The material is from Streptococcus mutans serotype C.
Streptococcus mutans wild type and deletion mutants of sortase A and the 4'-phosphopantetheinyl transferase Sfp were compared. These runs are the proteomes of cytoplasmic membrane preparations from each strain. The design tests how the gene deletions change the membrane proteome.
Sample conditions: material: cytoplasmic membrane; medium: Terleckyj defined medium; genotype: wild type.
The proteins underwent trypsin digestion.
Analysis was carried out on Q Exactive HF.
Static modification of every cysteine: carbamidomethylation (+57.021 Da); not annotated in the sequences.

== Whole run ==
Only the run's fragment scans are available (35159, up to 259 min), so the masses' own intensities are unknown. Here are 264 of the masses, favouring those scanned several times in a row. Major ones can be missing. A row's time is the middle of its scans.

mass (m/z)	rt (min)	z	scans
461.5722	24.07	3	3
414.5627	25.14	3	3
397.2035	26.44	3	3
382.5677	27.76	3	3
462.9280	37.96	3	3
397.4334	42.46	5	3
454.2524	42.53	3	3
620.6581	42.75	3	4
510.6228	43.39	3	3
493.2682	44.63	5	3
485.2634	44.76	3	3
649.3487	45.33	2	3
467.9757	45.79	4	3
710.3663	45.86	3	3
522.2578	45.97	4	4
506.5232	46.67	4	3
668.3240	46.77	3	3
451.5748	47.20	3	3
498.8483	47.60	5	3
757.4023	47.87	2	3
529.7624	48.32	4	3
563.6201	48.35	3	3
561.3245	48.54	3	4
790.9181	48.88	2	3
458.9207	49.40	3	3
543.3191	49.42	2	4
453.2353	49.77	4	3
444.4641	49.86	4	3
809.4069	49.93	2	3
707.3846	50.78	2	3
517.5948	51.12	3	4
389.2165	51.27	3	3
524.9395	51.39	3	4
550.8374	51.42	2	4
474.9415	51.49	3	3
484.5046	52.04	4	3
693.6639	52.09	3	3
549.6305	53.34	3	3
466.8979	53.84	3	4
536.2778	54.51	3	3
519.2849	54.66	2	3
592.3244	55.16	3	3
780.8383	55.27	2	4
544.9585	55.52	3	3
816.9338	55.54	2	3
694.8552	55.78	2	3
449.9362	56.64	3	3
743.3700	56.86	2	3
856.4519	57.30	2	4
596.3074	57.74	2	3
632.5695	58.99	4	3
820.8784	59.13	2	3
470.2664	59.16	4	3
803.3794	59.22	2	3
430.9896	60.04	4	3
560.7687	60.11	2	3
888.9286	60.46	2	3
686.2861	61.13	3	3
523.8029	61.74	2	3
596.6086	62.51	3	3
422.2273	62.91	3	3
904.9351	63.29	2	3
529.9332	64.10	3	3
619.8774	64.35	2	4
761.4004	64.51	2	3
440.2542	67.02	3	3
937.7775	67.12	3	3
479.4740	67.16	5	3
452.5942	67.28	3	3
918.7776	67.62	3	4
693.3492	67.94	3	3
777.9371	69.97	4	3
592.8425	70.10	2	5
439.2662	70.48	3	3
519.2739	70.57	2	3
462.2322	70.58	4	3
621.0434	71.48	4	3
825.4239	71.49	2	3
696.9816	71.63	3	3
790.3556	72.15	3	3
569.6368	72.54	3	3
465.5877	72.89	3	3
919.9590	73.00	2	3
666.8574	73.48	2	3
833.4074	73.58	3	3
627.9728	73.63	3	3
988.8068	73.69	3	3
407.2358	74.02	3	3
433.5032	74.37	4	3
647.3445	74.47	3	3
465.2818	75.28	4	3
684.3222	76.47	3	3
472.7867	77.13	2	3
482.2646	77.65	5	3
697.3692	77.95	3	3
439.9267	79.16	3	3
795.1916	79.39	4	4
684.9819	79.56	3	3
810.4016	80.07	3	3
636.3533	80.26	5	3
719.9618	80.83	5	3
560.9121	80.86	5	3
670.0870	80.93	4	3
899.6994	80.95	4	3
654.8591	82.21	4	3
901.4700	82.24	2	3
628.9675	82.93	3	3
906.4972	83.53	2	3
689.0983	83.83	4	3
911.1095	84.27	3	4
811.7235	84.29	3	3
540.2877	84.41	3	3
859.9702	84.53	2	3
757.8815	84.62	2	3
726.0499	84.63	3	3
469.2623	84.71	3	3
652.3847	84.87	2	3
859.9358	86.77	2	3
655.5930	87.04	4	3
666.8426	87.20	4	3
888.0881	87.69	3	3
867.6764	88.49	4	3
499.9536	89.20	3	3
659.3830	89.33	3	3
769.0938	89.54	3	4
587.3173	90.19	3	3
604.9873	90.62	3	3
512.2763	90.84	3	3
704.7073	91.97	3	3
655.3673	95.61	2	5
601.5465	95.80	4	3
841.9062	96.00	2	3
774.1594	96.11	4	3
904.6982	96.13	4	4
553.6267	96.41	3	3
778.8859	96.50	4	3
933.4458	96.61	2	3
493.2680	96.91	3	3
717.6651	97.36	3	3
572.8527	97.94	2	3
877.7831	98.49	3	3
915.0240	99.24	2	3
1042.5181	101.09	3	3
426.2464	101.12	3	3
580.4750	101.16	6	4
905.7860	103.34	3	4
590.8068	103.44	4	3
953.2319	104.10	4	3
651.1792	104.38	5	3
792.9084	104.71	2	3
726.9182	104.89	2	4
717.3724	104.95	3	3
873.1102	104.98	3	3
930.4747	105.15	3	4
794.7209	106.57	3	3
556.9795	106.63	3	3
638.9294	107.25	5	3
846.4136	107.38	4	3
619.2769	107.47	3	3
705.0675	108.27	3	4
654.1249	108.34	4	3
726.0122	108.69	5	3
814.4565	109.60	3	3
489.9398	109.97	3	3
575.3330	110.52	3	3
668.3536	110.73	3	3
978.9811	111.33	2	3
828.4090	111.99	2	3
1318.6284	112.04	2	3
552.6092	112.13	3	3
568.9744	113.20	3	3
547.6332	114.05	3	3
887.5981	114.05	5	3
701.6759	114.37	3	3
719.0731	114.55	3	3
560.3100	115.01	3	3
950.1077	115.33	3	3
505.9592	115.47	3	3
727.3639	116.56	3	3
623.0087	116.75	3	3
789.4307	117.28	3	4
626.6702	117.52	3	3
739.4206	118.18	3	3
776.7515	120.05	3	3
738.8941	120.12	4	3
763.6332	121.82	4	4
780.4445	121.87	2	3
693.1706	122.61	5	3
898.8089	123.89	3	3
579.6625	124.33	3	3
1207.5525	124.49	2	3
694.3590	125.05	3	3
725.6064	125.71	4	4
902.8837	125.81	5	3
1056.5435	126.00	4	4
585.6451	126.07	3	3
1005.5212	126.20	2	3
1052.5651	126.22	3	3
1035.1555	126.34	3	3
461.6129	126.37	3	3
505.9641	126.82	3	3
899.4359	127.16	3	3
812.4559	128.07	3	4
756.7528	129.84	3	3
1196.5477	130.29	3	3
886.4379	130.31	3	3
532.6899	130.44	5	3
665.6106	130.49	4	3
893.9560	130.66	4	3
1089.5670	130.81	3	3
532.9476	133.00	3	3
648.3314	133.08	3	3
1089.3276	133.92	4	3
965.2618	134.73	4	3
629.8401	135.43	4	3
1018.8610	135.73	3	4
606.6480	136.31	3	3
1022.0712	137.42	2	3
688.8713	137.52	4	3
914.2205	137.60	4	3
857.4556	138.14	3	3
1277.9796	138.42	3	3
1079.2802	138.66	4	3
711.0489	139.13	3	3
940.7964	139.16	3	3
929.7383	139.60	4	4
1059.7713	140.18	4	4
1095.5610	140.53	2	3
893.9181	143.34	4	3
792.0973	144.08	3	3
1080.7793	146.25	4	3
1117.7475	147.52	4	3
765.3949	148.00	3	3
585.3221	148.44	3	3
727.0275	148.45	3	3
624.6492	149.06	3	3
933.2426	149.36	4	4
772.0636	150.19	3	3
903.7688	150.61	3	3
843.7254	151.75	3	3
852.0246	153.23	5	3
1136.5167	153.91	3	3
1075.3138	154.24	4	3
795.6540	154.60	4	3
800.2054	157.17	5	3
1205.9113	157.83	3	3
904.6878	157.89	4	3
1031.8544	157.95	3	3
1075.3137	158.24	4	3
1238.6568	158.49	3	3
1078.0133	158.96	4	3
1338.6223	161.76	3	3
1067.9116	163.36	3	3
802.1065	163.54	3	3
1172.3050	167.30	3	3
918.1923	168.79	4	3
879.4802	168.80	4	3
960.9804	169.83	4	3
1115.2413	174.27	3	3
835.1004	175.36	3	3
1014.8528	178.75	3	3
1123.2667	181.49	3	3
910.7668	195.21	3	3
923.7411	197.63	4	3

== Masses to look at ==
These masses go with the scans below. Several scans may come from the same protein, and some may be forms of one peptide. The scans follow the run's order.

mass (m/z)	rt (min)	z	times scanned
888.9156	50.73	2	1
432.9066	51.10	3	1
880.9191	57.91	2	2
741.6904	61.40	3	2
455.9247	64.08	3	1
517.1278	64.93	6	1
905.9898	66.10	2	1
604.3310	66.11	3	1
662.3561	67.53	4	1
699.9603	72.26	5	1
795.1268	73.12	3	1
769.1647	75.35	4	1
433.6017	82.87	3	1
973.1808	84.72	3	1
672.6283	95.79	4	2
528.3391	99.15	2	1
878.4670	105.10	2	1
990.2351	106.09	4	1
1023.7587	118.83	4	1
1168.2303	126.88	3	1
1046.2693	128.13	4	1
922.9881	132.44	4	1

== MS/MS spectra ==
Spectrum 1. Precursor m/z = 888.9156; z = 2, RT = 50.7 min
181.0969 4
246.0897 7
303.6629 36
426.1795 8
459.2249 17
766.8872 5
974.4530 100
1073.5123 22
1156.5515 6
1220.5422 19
What each peak is: 974.4530 y9, 1073.5123 y10, 1220.5422 y11, 246.0897 b2, 1156.5515 y11-CH4SO, 426.1795 b4-H2O, 459.2249 PTIM[+15.9949] internal
Ranked matches:
- MNPTIM[+15.9949]VPGSEATQER: fairly confident, 90%

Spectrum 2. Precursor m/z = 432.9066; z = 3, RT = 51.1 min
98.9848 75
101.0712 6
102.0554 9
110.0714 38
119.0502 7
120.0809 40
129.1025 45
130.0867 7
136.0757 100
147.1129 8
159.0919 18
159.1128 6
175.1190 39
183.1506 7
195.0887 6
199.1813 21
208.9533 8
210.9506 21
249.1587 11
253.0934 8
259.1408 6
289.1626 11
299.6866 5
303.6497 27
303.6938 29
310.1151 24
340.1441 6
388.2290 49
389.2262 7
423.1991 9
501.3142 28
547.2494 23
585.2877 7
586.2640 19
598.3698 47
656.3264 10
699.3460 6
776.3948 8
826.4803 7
What each peak is: 175.1190 y1, 289.1626 y2, 388.2290 y3, 501.3142 y4, 598.3698 y5, 299.6866 y5++, 826.4803 y7, 586.2640 b5, 699.3460 b6, 259.1408 b2-H2O, 249.1587 a2, 195.0887 GH internal, 253.0934 HD internal, 310.1151 GHD internal, 423.1991 LGHD internal, 110.0714 imm(H), 136.0757 imm(Y)
Ranked matches:
- YLGHDLPLVNR: confident, 99%

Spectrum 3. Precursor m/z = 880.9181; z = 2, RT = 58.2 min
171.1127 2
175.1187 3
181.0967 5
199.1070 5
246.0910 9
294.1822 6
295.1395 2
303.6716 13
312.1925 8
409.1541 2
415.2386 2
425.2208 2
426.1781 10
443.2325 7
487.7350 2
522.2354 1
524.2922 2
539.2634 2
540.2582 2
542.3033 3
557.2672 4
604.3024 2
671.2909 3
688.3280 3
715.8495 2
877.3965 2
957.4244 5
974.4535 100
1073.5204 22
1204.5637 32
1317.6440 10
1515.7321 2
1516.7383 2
Relative to scan 1, this peptide measures about 16.00 Da lighter. The peaks in common include that scan's b2, y9 and y10. Moved by the same mass: scan 1's y11 to 1204.5637.
What each peak is: 175.1187 y1, 604.3024 y5, 877.3965 y8, 974.4535 y9, 487.7350 y9++, 1073.5204 y10, 1204.5637 y11, 1317.6440 y12, 1515.7321 y14, 246.0910 b2, 557.2672 b5, 957.4244 y9-NH3, 426.1781 b4-H2O, 539.2634 b5-H2O, 540.2582 b5-NH3, 671.2909 b6-NH3, 171.1127 PT-CO internal, 181.0967 PT-H2O internal, 199.1070 PT internal, 294.1822 PTI-H2O internal, 312.1925 PTI internal, 443.2325 PTIM internal, 542.3033 PTIMV internal, 1516.7383 y14 iso1
Ranked matches:
- MNPTIMVPGSEATQER: confident, 99%

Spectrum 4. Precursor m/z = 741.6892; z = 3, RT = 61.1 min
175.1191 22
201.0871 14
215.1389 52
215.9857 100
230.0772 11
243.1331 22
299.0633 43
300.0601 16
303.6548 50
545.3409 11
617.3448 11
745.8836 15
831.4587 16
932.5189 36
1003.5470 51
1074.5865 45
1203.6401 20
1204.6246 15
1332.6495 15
What each peak is: 175.1191 y1, 545.3409 y4, 831.4587 y7, 932.5189 y8, 1003.5470 y9, 1074.5865 y10, 1203.6401 y11, 1332.6495 y12, 745.8836 y14++, 243.1331 b2, 215.1389 a2, 201.0871 AE internal, 230.0772 ND internal
Ranked matches:
- IENDNFSAEEAATSQALKER: confident, 99%

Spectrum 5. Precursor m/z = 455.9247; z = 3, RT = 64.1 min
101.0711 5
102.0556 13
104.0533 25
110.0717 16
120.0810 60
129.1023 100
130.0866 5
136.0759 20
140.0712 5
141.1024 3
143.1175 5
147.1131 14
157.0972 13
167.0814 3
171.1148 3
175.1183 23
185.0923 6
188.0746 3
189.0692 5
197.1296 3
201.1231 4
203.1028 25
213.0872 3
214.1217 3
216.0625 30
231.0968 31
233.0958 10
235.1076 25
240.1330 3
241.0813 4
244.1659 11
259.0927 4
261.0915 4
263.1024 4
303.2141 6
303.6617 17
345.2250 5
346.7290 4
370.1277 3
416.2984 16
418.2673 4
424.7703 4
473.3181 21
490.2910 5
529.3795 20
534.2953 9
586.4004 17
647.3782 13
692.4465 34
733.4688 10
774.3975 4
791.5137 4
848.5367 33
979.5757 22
What each peak is: 175.1183 y1, 303.2141 y2, 416.2984 y3, 529.3795 y4, 692.4465 y5, 346.7290 y5++, 791.5137 y6, 848.5367 y7, 424.7703 y7++, 979.5757 y8, 490.2910 y8++, 157.0972 b2, 240.1330 b3-H2O, 129.1023 a2, 189.0692 MG internal, 201.1231 VT internal, 203.1028 TE-CO internal, 213.0872 TE-H2O internal, 231.0968 TE internal, 233.0958 EM-CO internal, 261.0915 EM internal, 102.0556 imm(E), 104.0533 imm(M), 136.0759 imm(Y)
Ranked matches:
- GVTEMGVYLLKR: confident, 99%

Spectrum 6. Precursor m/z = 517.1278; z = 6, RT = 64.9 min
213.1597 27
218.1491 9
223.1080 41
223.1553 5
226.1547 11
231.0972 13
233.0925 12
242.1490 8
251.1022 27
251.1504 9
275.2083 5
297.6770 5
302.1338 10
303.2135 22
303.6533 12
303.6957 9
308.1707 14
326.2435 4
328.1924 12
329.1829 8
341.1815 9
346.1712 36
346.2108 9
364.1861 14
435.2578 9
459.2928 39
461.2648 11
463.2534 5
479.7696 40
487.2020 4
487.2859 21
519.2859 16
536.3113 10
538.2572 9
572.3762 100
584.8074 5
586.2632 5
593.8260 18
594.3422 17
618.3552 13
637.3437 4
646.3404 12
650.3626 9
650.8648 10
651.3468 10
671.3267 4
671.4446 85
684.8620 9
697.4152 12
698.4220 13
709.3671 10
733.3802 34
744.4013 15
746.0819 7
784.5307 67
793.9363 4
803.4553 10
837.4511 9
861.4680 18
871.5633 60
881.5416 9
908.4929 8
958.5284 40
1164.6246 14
What each peak is: 303.2135 y2, 519.2859 y4, 618.3552 y5, 733.3802 y6, 861.4680 y7, 958.5284 y8, 479.7696 y8++, 536.3113 y9++, 593.8260 y10++, 650.3626 y11++, 213.1597 b2, 302.1338 TEA internal, 308.1707 AVH internal, 341.1815 PKD internal, 650.8648 y11++ iso1
Ranked matches:
- IVTEAVHIATTGRPGPVVIDLPKDVSEKR: fairly confident, 90%
Probable second peptide in the scan: YSLVILQAK [z=2] - 218.1491 y2, 251.1022 b2, 364.1861 b3, 459.2928 y4, 463.2534 b4, 572.3762 y5, 671.4446 y6, 784.5307 y7, 871.5633 y8

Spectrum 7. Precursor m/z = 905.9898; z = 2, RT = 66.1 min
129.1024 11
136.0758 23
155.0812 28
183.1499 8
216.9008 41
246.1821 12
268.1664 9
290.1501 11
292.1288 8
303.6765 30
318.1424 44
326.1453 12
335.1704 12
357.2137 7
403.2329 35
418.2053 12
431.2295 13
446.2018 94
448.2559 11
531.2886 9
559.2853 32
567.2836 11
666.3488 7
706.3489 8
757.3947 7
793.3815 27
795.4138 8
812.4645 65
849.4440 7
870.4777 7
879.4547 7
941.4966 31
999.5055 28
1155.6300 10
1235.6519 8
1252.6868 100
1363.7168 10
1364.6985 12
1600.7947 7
What each peak is: 246.1821 y2, 812.4645 y7, 941.4966 y8, 1155.6300 y10, 1252.6868 y11, 849.4440 y15++, 268.1664 b3, 431.2295 b4, 559.2853 b5, 757.3947 b7, 870.4777 b8, 999.5055 b9, 129.1024 y1-H2O, 357.2137 y3-NH3, 1235.6519 y11-NH3, 1363.7168 y12-NH3, 183.1499 a2, 403.2329 a4, 531.2886 a5, 155.0812 PG internal, 292.1288 YQ internal, 318.1424 PGY internal, 326.1453 PNN internal, 446.2018 PGYQ internal, 136.0758 imm(Y)
Ranked matches:
- IPGYQPTIEPNNLQVK: confident, 99%

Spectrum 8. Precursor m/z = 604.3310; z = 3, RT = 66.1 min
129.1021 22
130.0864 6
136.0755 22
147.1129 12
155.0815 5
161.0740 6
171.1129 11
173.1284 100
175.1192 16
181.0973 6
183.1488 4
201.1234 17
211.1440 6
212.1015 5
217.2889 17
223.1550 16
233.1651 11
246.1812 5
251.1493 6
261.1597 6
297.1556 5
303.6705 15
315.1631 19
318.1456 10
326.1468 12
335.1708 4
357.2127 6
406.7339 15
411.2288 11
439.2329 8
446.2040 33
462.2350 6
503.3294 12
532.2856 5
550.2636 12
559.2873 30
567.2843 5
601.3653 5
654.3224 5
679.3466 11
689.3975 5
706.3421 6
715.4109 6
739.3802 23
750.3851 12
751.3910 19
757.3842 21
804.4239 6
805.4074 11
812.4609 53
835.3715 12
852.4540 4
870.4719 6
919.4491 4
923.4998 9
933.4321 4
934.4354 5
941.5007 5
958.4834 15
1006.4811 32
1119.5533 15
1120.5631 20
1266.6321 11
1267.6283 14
Same neutral mass as scan 7, at another charge and at about the same time. Recurring here: scan 7's b5, b7, b8, y2, y7 and y8.
What each peak is: 147.1129 y1, 246.1812 y2, 601.3653 y5, 715.4109 y6, 812.4609 y7, 406.7339 y7++, 941.5007 y8, 211.1440 b2, 559.2873 b5, 757.3842 b7, 870.4719 b8, 129.1021 y1-H2O, 130.0864 y1-NH3, 357.2127 y3-NH3, 923.4998 y8-H2O, 739.3802 b7-H2O, 852.4540 b8-H2O, 183.1488 a2, 318.1456 PGY internal, 326.1468 PNN internal, 439.2329 PNNL internal, 446.2040 PGYQ internal, 567.2843 PNNLQ internal, 136.0755 imm(Y)
Ranked matches:
- IPGYQPTIEPNNLQVK: confident, 99%

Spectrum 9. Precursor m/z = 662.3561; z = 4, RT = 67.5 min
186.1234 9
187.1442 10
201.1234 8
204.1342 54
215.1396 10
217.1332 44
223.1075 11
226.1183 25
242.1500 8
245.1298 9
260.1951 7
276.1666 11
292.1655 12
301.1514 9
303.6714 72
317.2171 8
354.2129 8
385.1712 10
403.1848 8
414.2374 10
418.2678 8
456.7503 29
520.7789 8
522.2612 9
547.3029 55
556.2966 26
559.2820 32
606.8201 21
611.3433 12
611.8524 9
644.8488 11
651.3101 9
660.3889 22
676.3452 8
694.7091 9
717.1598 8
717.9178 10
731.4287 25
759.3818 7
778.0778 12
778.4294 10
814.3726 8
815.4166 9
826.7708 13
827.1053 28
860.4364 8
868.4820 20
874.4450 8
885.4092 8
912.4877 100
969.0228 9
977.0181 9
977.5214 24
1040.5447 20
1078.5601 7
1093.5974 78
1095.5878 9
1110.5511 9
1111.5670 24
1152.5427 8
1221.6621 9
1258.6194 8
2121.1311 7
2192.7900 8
What each peak is: 204.1342 y2, 317.2171 y3, 418.2678 y4, 547.3029 y5, 660.3889 y6, 731.4287 y7, 868.4820 y8, 1093.5974 y10, 611.3433 y11++, 977.0181 y17++, 826.7708 y21+++, 186.1234 y2-H2O, 201.1234 y4-NH3++, 676.3452 b6-H2O, 354.2129 KPQ internal, 827.1053 y21+++ iso1
Ranked matches:
- APFSYKFDQEVIKPQHAIETIGK: confident, 99%

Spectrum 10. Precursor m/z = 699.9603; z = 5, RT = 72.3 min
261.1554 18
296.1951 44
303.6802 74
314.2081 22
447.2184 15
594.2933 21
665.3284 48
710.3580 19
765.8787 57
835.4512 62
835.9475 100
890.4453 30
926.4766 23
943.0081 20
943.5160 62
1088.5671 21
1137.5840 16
What each peak is: 261.1554 y2, 447.2184 y4, 594.2933 y5, 665.3284 y6, 890.4453 y16++, 314.2081 b3, 765.8787 b14++, 296.1951 b3-H2O
Ranked matches:
- LTVHKDNSISYSGQIAASDNRPYIVVAFADNK isolated at M+2: tentative, 55%
- other: tentative, 45%

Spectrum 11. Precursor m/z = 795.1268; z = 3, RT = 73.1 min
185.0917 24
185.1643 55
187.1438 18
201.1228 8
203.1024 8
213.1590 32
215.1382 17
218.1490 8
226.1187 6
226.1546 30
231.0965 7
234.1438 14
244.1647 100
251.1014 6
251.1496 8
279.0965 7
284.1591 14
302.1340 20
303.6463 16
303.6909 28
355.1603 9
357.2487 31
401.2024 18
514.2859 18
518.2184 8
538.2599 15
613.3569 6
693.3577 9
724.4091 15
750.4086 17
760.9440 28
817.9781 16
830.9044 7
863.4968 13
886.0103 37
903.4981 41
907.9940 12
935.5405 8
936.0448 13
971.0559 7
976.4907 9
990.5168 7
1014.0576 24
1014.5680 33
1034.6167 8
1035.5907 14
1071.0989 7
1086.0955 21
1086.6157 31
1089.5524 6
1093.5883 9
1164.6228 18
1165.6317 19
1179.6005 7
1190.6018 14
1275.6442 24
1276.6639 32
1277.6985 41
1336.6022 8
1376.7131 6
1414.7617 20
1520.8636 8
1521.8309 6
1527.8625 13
What each peak is: 244.1647 y2, 357.2487 y3, 1034.6167 y10, 1520.8636 y15, 760.9440 y15++, 886.0103 y17++, 935.5405 y18++, 971.0559 y19++, 1086.0955 y21++, 724.4091 y21+++, 213.1590 b2, 514.2859 b5, 613.3569 b6, 750.4086 b7, 863.4968 b8, 1035.5907 b10, 1014.0576 b20++, 226.1546 y2-H2O, 185.1643 a2, 302.1340 TEA internal, 401.2024 VTEA internal, 936.0448 y18++ iso1, 1014.5680 b20++ iso1
Ranked matches:
- IVTEAVHIATTGRPGPVVIDLPK: fairly confident, 90%

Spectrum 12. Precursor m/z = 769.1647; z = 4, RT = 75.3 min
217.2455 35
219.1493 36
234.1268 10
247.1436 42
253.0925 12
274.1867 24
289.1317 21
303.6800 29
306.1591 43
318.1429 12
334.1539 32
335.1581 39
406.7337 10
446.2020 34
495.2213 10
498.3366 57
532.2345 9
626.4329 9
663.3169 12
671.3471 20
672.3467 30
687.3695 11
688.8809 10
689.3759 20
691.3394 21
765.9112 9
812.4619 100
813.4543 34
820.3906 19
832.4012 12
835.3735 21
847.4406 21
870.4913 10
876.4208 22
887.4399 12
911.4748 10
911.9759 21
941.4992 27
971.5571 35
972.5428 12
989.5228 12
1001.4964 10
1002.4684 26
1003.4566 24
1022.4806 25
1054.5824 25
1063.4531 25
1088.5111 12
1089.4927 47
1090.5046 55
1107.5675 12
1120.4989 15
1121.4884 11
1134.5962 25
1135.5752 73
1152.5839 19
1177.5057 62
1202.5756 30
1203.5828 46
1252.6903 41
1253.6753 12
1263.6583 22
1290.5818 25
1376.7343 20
Compared with scan 8, this peptide measures about 1262.66 Da heavier. Recurring here: that scan's y7, y7++ and y8.
What each peak is: 812.4619 y7, 406.7337 y7++, 941.4992 y8, 1054.5824 y9, 1252.6903 y11, 691.3394 b6, 820.3906 b7, 1022.4806 b9, 1135.5752 b10, 1263.6583 b11, 1376.7343 b12, 688.8809 b12++, 765.9112 b14++, 847.4406 b15++, 911.4748 b16++, 1107.5675 a10, 318.1429 PGY internal, 446.2020 PGYQ internal, 911.9759 b16++ iso1
Ranked matches:
- RVSSFNETTIKIPGYQPTIEPNNLQVK: fairly confident, 90%

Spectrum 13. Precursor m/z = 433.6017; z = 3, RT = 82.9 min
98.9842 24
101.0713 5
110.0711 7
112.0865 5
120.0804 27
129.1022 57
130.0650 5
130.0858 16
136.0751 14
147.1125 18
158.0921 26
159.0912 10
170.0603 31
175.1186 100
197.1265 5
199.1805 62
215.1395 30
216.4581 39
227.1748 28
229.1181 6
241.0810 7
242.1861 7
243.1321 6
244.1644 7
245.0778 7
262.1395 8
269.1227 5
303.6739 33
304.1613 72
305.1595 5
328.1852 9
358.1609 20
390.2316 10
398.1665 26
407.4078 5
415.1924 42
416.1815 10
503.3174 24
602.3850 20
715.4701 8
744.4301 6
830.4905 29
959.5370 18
What each peak is: 147.1125 y1, 262.1395 y2, 390.2316 y3, 503.3174 y4, 602.3850 y5, 715.4701 y6, 830.4905 y7, 959.5370 y8, 227.1748 b2, 129.1022 y1-H2O, 130.0858 y1-NH3, 199.1805 a2, 328.1852 DLV internal, 358.1609 LED internal
Ranked matches:
- LLLEDLVLKDK: confident, 99%

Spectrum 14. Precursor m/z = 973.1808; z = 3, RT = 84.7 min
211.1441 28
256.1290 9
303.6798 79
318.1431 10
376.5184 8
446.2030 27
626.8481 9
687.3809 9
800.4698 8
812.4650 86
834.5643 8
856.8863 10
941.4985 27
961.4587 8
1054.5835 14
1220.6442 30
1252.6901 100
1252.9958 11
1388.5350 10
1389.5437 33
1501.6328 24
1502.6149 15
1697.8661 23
Against scan 12, the neutral mass is about 156.11 Da lighter. The peaks in common include that scan's y7, y8, y9 and y11. Shifted by that mass: that scan's b12 to 1220.6442 (b11 here).
What each peak is: 812.4650 y7, 941.4985 y8, 1054.5835 y9, 1252.6901 y11, 626.8481 y11++, 1697.8661 y15, 1220.6442 b11, 256.1290 b3-H2O, 961.4587 b9-H2O, 211.1441 IP internal, 318.1431 PGY internal, 446.2030 PGYQ internal
Ranked matches:
- VSSFNETTIKIPGYQPTIEPNNLQVK: tentative, 60%
- other: tentative, 40%

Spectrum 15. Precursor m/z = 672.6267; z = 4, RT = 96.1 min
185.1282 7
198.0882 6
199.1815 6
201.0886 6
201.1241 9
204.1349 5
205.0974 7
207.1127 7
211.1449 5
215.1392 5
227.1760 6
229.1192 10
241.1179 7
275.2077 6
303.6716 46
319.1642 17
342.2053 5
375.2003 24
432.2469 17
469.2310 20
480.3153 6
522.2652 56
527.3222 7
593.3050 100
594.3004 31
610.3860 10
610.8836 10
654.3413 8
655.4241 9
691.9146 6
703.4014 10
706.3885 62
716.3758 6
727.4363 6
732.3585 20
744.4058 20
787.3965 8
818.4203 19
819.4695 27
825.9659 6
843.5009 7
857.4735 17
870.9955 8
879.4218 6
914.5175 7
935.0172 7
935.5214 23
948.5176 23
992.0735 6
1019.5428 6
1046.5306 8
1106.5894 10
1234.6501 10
What each peak is: 375.2003 y3, 522.2652 y4, 593.3050 y5, 706.3885 y6, 819.4695 y7, 948.5176 y8, 1019.5428 y9, 1106.5894 y10, 1234.6501 y12, 610.3860 b13++, 691.9146 b14++, 727.4363 b15++, 935.0172 b20++, 825.9659 b18-H2O++, 185.1282 LA internal, 199.1815 LI-CO internal, 201.0886 AE internal, 211.1449 PL internal, 227.1760 LI internal, 610.8836 b13++ iso1
Ranked matches:
- AKKPLILAGGGVNYAGASAELIAFAER: fairly confident, 90%

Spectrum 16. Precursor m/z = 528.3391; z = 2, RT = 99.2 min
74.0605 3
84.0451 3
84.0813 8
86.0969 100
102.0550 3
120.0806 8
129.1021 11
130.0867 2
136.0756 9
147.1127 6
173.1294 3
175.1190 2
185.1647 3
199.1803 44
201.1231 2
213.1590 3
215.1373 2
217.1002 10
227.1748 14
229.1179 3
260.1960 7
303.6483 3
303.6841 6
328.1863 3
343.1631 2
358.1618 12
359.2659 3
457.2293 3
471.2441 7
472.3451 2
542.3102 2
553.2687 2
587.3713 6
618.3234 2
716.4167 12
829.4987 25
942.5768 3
Compared with scan 13, this peptide measures about 243.12 Da lighter. Shared peaks include scan 13's b2 and y1. Moved by the same mass: that scan's y4 to 260.1960 (y2 here), y5 to 359.2659 (y3 here), y6 to 472.3451 (y4 here), y7 to 587.3713 (y5 here), y8 to 716.4167 (y6 here).
What each peak is: 147.1127 y1, 260.1960 y2, 359.2659 y3, 472.3451 y4, 587.3713 y5, 716.4167 y6, 829.4987 y7, 942.5768 y8, 227.1748 b2, 129.1021 y1-H2O, 130.0867 y1-NH3, 199.1803 a2, 185.1647 LV-CO internal, 201.1231 DL-CO internal, 213.1590 LV internal, 229.1179 DL internal, 328.1863 DLV internal, 358.1618 LED internal, 457.2293 EDLV internal, 471.2441 LLED internal, 84.0451 imm(E-H2O), 84.0813 imm(K-NH3), 86.0969 imm(L/I), 102.0550 imm(E)
Ranked matches:
- LLLEDLVLK: confident, 99%

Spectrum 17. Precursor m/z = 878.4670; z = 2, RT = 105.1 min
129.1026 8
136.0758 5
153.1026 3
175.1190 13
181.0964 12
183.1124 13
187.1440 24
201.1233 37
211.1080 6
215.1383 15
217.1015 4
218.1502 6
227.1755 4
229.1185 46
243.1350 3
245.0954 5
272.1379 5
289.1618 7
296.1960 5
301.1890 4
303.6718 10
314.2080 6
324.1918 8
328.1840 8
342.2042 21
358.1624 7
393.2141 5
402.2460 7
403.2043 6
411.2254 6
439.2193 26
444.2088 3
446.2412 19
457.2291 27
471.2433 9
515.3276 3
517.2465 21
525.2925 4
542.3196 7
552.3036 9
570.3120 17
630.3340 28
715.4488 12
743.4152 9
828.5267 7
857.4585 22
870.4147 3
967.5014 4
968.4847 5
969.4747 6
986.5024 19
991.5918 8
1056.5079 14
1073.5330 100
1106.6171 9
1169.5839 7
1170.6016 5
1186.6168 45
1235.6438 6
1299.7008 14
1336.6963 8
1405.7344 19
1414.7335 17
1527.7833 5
What each peak is: 175.1190 y1, 289.1618 y2, 403.2043 y3, 517.2465 y4, 630.3340 y5, 743.4152 y6, 857.4585 y7, 986.5024 y8, 1073.5330 y9, 1186.6168 y10, 1299.7008 y11, 1414.7335 y12, 229.1185 b2, 342.2042 b3, 457.2291 b4, 570.3120 b5, 272.1379 y2-NH3, 968.4847 y8-H2O, 969.4747 y8-NH3, 1056.5079 y9-NH3, 1169.5839 y10-NH3, 211.1080 b2-H2O, 324.1918 b3-H2O, 439.2193 b4-H2O, 552.3036 b5-H2O, 1336.6963 b12-NH3, 201.1233 a2, 314.2080 a3, 542.3196 a5, 227.1755 LI internal, 328.1840 VLD internal, 444.2088 ISEN internal
Ranked matches:
- EVLDLISENILNNNR: confident, 99%

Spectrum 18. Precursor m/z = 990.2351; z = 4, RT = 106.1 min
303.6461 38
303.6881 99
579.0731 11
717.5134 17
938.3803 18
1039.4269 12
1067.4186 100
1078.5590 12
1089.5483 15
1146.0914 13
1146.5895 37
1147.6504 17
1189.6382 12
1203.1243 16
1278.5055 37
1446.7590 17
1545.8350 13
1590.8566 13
What each peak is: 1089.5483 y19++, 1146.0914 y20++, 938.3803 b8, 1067.4186 b9, 1278.5055 b11, 1039.4269 a9, 1146.5895 y20++ iso1
Ranked matches:
- RSESTFDDEPNFQLLAESYGISHYKLDNPLTLEK isolated at M+1: tentative, 55%
- other: tentative, 45%

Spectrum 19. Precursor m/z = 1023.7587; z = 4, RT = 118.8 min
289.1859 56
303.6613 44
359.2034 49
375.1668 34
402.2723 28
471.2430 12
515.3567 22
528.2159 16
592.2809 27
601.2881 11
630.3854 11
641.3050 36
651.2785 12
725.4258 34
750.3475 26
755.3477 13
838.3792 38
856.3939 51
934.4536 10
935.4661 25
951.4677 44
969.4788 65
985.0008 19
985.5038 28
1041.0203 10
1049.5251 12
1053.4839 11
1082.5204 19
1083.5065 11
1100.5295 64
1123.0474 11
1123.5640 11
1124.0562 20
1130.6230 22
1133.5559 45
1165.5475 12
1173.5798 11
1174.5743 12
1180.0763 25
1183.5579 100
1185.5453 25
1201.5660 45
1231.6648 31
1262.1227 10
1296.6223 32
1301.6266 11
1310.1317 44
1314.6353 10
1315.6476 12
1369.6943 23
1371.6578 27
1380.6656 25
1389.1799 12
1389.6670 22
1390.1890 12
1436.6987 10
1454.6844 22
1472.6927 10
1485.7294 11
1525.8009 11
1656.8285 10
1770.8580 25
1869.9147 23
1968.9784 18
What each peak is: 289.1859 y3, 402.2723 y4, 515.3567 y5, 630.3854 y6, 1130.6230 y10, 1231.6648 y11, 1656.8285 y15, 1770.8580 y16, 1869.9147 y17, 935.4661 y17++, 1968.9784 y18, 985.0008 y18++, 1049.5251 y19++, 1123.0474 y20++, 1180.0763 y21++, 1310.1317 y23++, 1389.1799 y25++, 528.2159 b4, 641.3050 b5, 755.3477 b6, 856.3939 b7, 969.4788 b8, 1100.5295 b9, 1201.5660 b10, 601.2881 b10++, 1314.6353 b11, 1371.6578 b12, 1472.6927 b13, 1315.6476 b35+++, 1041.0203 y19-NH3++, 1301.6266 y23-NH3++, 1380.6656 y25-NH3++, 1436.6987 y26-H2O++, 838.3792 b7-H2O, 951.4677 b8-H2O, 1082.5204 b9-H2O, 1083.5065 b9-NH3, 1183.5579 b10-H2O, 592.2809 b10-H2O++, 1296.6223 b11-H2O, 1454.6844 b13-H2O, 1053.4839 b18-NH3++, 375.1668 PYN internal, 651.2785 PYNFE internal, 985.5038 y18++ iso1
Ranked matches:
- ENFHLNTLMTIGTPYNFEVVNSSNHTQMLQDLIAAK isolated at M+1: confident, 98%

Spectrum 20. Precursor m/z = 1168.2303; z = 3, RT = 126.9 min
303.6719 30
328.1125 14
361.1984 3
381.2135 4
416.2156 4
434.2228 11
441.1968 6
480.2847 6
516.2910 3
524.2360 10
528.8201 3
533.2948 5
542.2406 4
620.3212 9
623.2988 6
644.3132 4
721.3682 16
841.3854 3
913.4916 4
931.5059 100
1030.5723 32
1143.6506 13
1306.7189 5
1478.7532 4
What each peak is: 434.2228 y4, 533.2948 y5, 620.3212 y6, 721.3682 y7, 931.5059 y9, 1030.5723 y10, 1143.6506 y11, 1306.7189 y12, 1478.7532 y14, 841.3854 b8, 416.2156 y4-H2O, 913.4916 y9-H2O, 328.1125 PDD internal, 441.1968 LPDD internal, 542.2406 PDDLT internal
Ranked matches:
- DALPDDLTVYNVAGTNSYDGDYIVPITSVETGK: fairly confident, 90%

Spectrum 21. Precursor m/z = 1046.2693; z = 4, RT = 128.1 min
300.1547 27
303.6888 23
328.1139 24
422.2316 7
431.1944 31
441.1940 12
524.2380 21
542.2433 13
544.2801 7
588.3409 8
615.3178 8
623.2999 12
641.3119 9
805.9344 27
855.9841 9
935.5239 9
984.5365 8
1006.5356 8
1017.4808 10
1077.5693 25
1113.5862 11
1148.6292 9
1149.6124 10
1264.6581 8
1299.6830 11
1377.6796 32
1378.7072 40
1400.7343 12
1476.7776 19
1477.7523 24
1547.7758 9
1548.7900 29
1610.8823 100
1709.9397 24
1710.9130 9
Relative to scan 20, the neutral mass is about 679.38 Da heavier. Shifted by that mass: scan 20's y4 to 1113.5862 (y9 here), y6 to 1299.6830 (y11 here), y7 to 1400.7343 (y12 here), y9 to 1610.8823 (y14 here), y10 to 1709.9397 (y15 here).
What each peak is: 422.2316 y3, 984.5365 y8, 1113.5862 y9, 1299.6830 y11, 1400.7343 y12, 1610.8823 y14, 805.9344 y14++, 1709.9397 y15, 300.1547 b3, 328.1139 PDD internal, 441.1940 LPDD internal, 542.2433 PDDLT internal, 641.3119 PDDLTV internal
Ranked matches:
- DALPDDLTVYNVAGTNSYDGDYIVPITSVETGKYIFQK: tentative, 60%
- other: tentative, 40%

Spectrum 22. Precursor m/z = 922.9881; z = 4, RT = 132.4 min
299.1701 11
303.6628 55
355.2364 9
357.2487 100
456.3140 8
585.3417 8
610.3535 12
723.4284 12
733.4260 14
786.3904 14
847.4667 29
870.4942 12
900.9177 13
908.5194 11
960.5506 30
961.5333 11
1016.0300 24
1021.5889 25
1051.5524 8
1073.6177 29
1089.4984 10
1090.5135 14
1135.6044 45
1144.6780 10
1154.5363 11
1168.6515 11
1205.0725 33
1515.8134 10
What each peak is: 357.2487 y3, 456.3140 y4, 733.4260 y7, 847.4667 y8, 960.5506 y9, 1073.6177 y10, 1144.6780 y11, 299.1701 b3, 908.5194 b9, 1021.5889 b10, 1168.6515 b11, 610.3535 PGKEVV internal
Ranked matches:
- LANPGKEVVLFVGDGGFQMTNQELAILNGYGVPIK: fairly confident, 90%

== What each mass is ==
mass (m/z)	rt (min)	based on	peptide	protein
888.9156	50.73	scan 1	MNPTIM[+15.9949]VPGSEATQER	Alpha/beta hydrolase (A0AAX1K294)
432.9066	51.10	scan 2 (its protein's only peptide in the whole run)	YLGHDLPLVNR	Lipase (A0AAX1K3U0) (rests on one peptide)
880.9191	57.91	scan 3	MNPTIMVPGSEATQER	Alpha/beta hydrolase (A0AAX1K294)
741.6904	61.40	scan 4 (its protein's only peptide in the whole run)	IENDNFSAEEAATSQALKER	GNAT family N-acetyltransferase (A0AAX1K2C2) (rests on one peptide)
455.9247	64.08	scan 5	GVTEMGVYLLKR	Manganese transport regulator (A0AAX1K1T3)
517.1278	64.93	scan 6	IVTEAVHIATTGRPGPVVIDLPKDVSEKR	Acetolactate synthase (A0AAX1K113)
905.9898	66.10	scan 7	IPGYQPTIEPNNLQVK	Acetolactate synthase (A0AAX1K113)
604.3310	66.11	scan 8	IPGYQPTIEPNNLQVK	Acetolactate synthase (A0AAX1K113)
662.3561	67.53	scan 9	APFSYKFDQEVIKPQHAIETIGK	Acetolactate synthase (A0AAX1K113)
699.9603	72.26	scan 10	LTVHKDNSISYSGQIAASDNRPYIVVAFADNK isolated at M+2 (uncertain)	Alpha/beta hydrolase (A0AAX1K294), if the peptide is right
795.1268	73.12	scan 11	IVTEAVHIATTGRPGPVVIDLPK	Acetolactate synthase (A0AAX1K113)
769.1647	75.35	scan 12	RVSSFNETTIKIPGYQPTIEPNNLQVK	Acetolactate synthase (A0AAX1K113)
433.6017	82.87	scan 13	LLLEDLVLKDK	Manganese transport regulator (A0AAX1K1T3)
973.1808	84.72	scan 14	VSSFNETTIKIPGYQPTIEPNNLQVK (uncertain)	Acetolactate synthase (A0AAX1K113), if the peptide is right
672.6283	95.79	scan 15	AKKPLILAGGGVNYAGASAELIAFAER	Acetolactate synthase (A0AAX1K113)
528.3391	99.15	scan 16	LLLEDLVLK	Manganese transport regulator (A0AAX1K1T3)
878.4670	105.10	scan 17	EVLDLISENILNNNR	Alpha/beta hydrolase (A0AAX1K294)
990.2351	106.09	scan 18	RSESTFDDEPNFQLLAESYGISHYKLDNPLTLEK isolated at M+1 (uncertain)	Acetolactate synthase (A0AAX1K113), if the peptide is right
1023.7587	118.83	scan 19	ENFHLNTLMTIGTPYNFEVVNSSNHTQMLQDLIAAK isolated at M+1	Alpha/beta hydrolase (A0AAX1K294)
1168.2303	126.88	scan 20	DALPDDLTVYNVAGTNSYDGDYIVPITSVETGK	Alpha/beta hydrolase (A0AAX1K294)
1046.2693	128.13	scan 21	DALPDDLTVYNVAGTNSYDGDYIVPITSVETGKYIFQK (uncertain)	Alpha/beta hydrolase (A0AAX1K294), if the peptide is right
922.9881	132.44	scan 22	LANPGKEVVLFVGDGGFQMTNQELAILNGYGVPIK	Acetolactate synthase (A0AAX1K113)

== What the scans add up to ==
- Scans 1, 3, 17, 19 and 20: 4 peptides of Alpha/beta hydrolase (IGS65_008585, A0AAX1K294). These scans cover residues 43-58, 161-229 and 259-273 of its 282 residues. Scans 10 and 21 may belong here too.
- Scans 5, 13 and 16: 3 peptides of Manganese transport regulator (IGS65_008620, A0AAX1K1T3). These scans cover residues 45-55 and 146-157 of its 217 residues.
- Scans 6, 7, 8, 9, 11, 12, 15 and 22: 7 peptides of Acetolactate synthase (IGS65_006660, A0AAX1K113). These scans cover residues 147-201, 210-236, 359-381 and 433-467 of its 567 residues. Scans 14 and 18 may belong here too.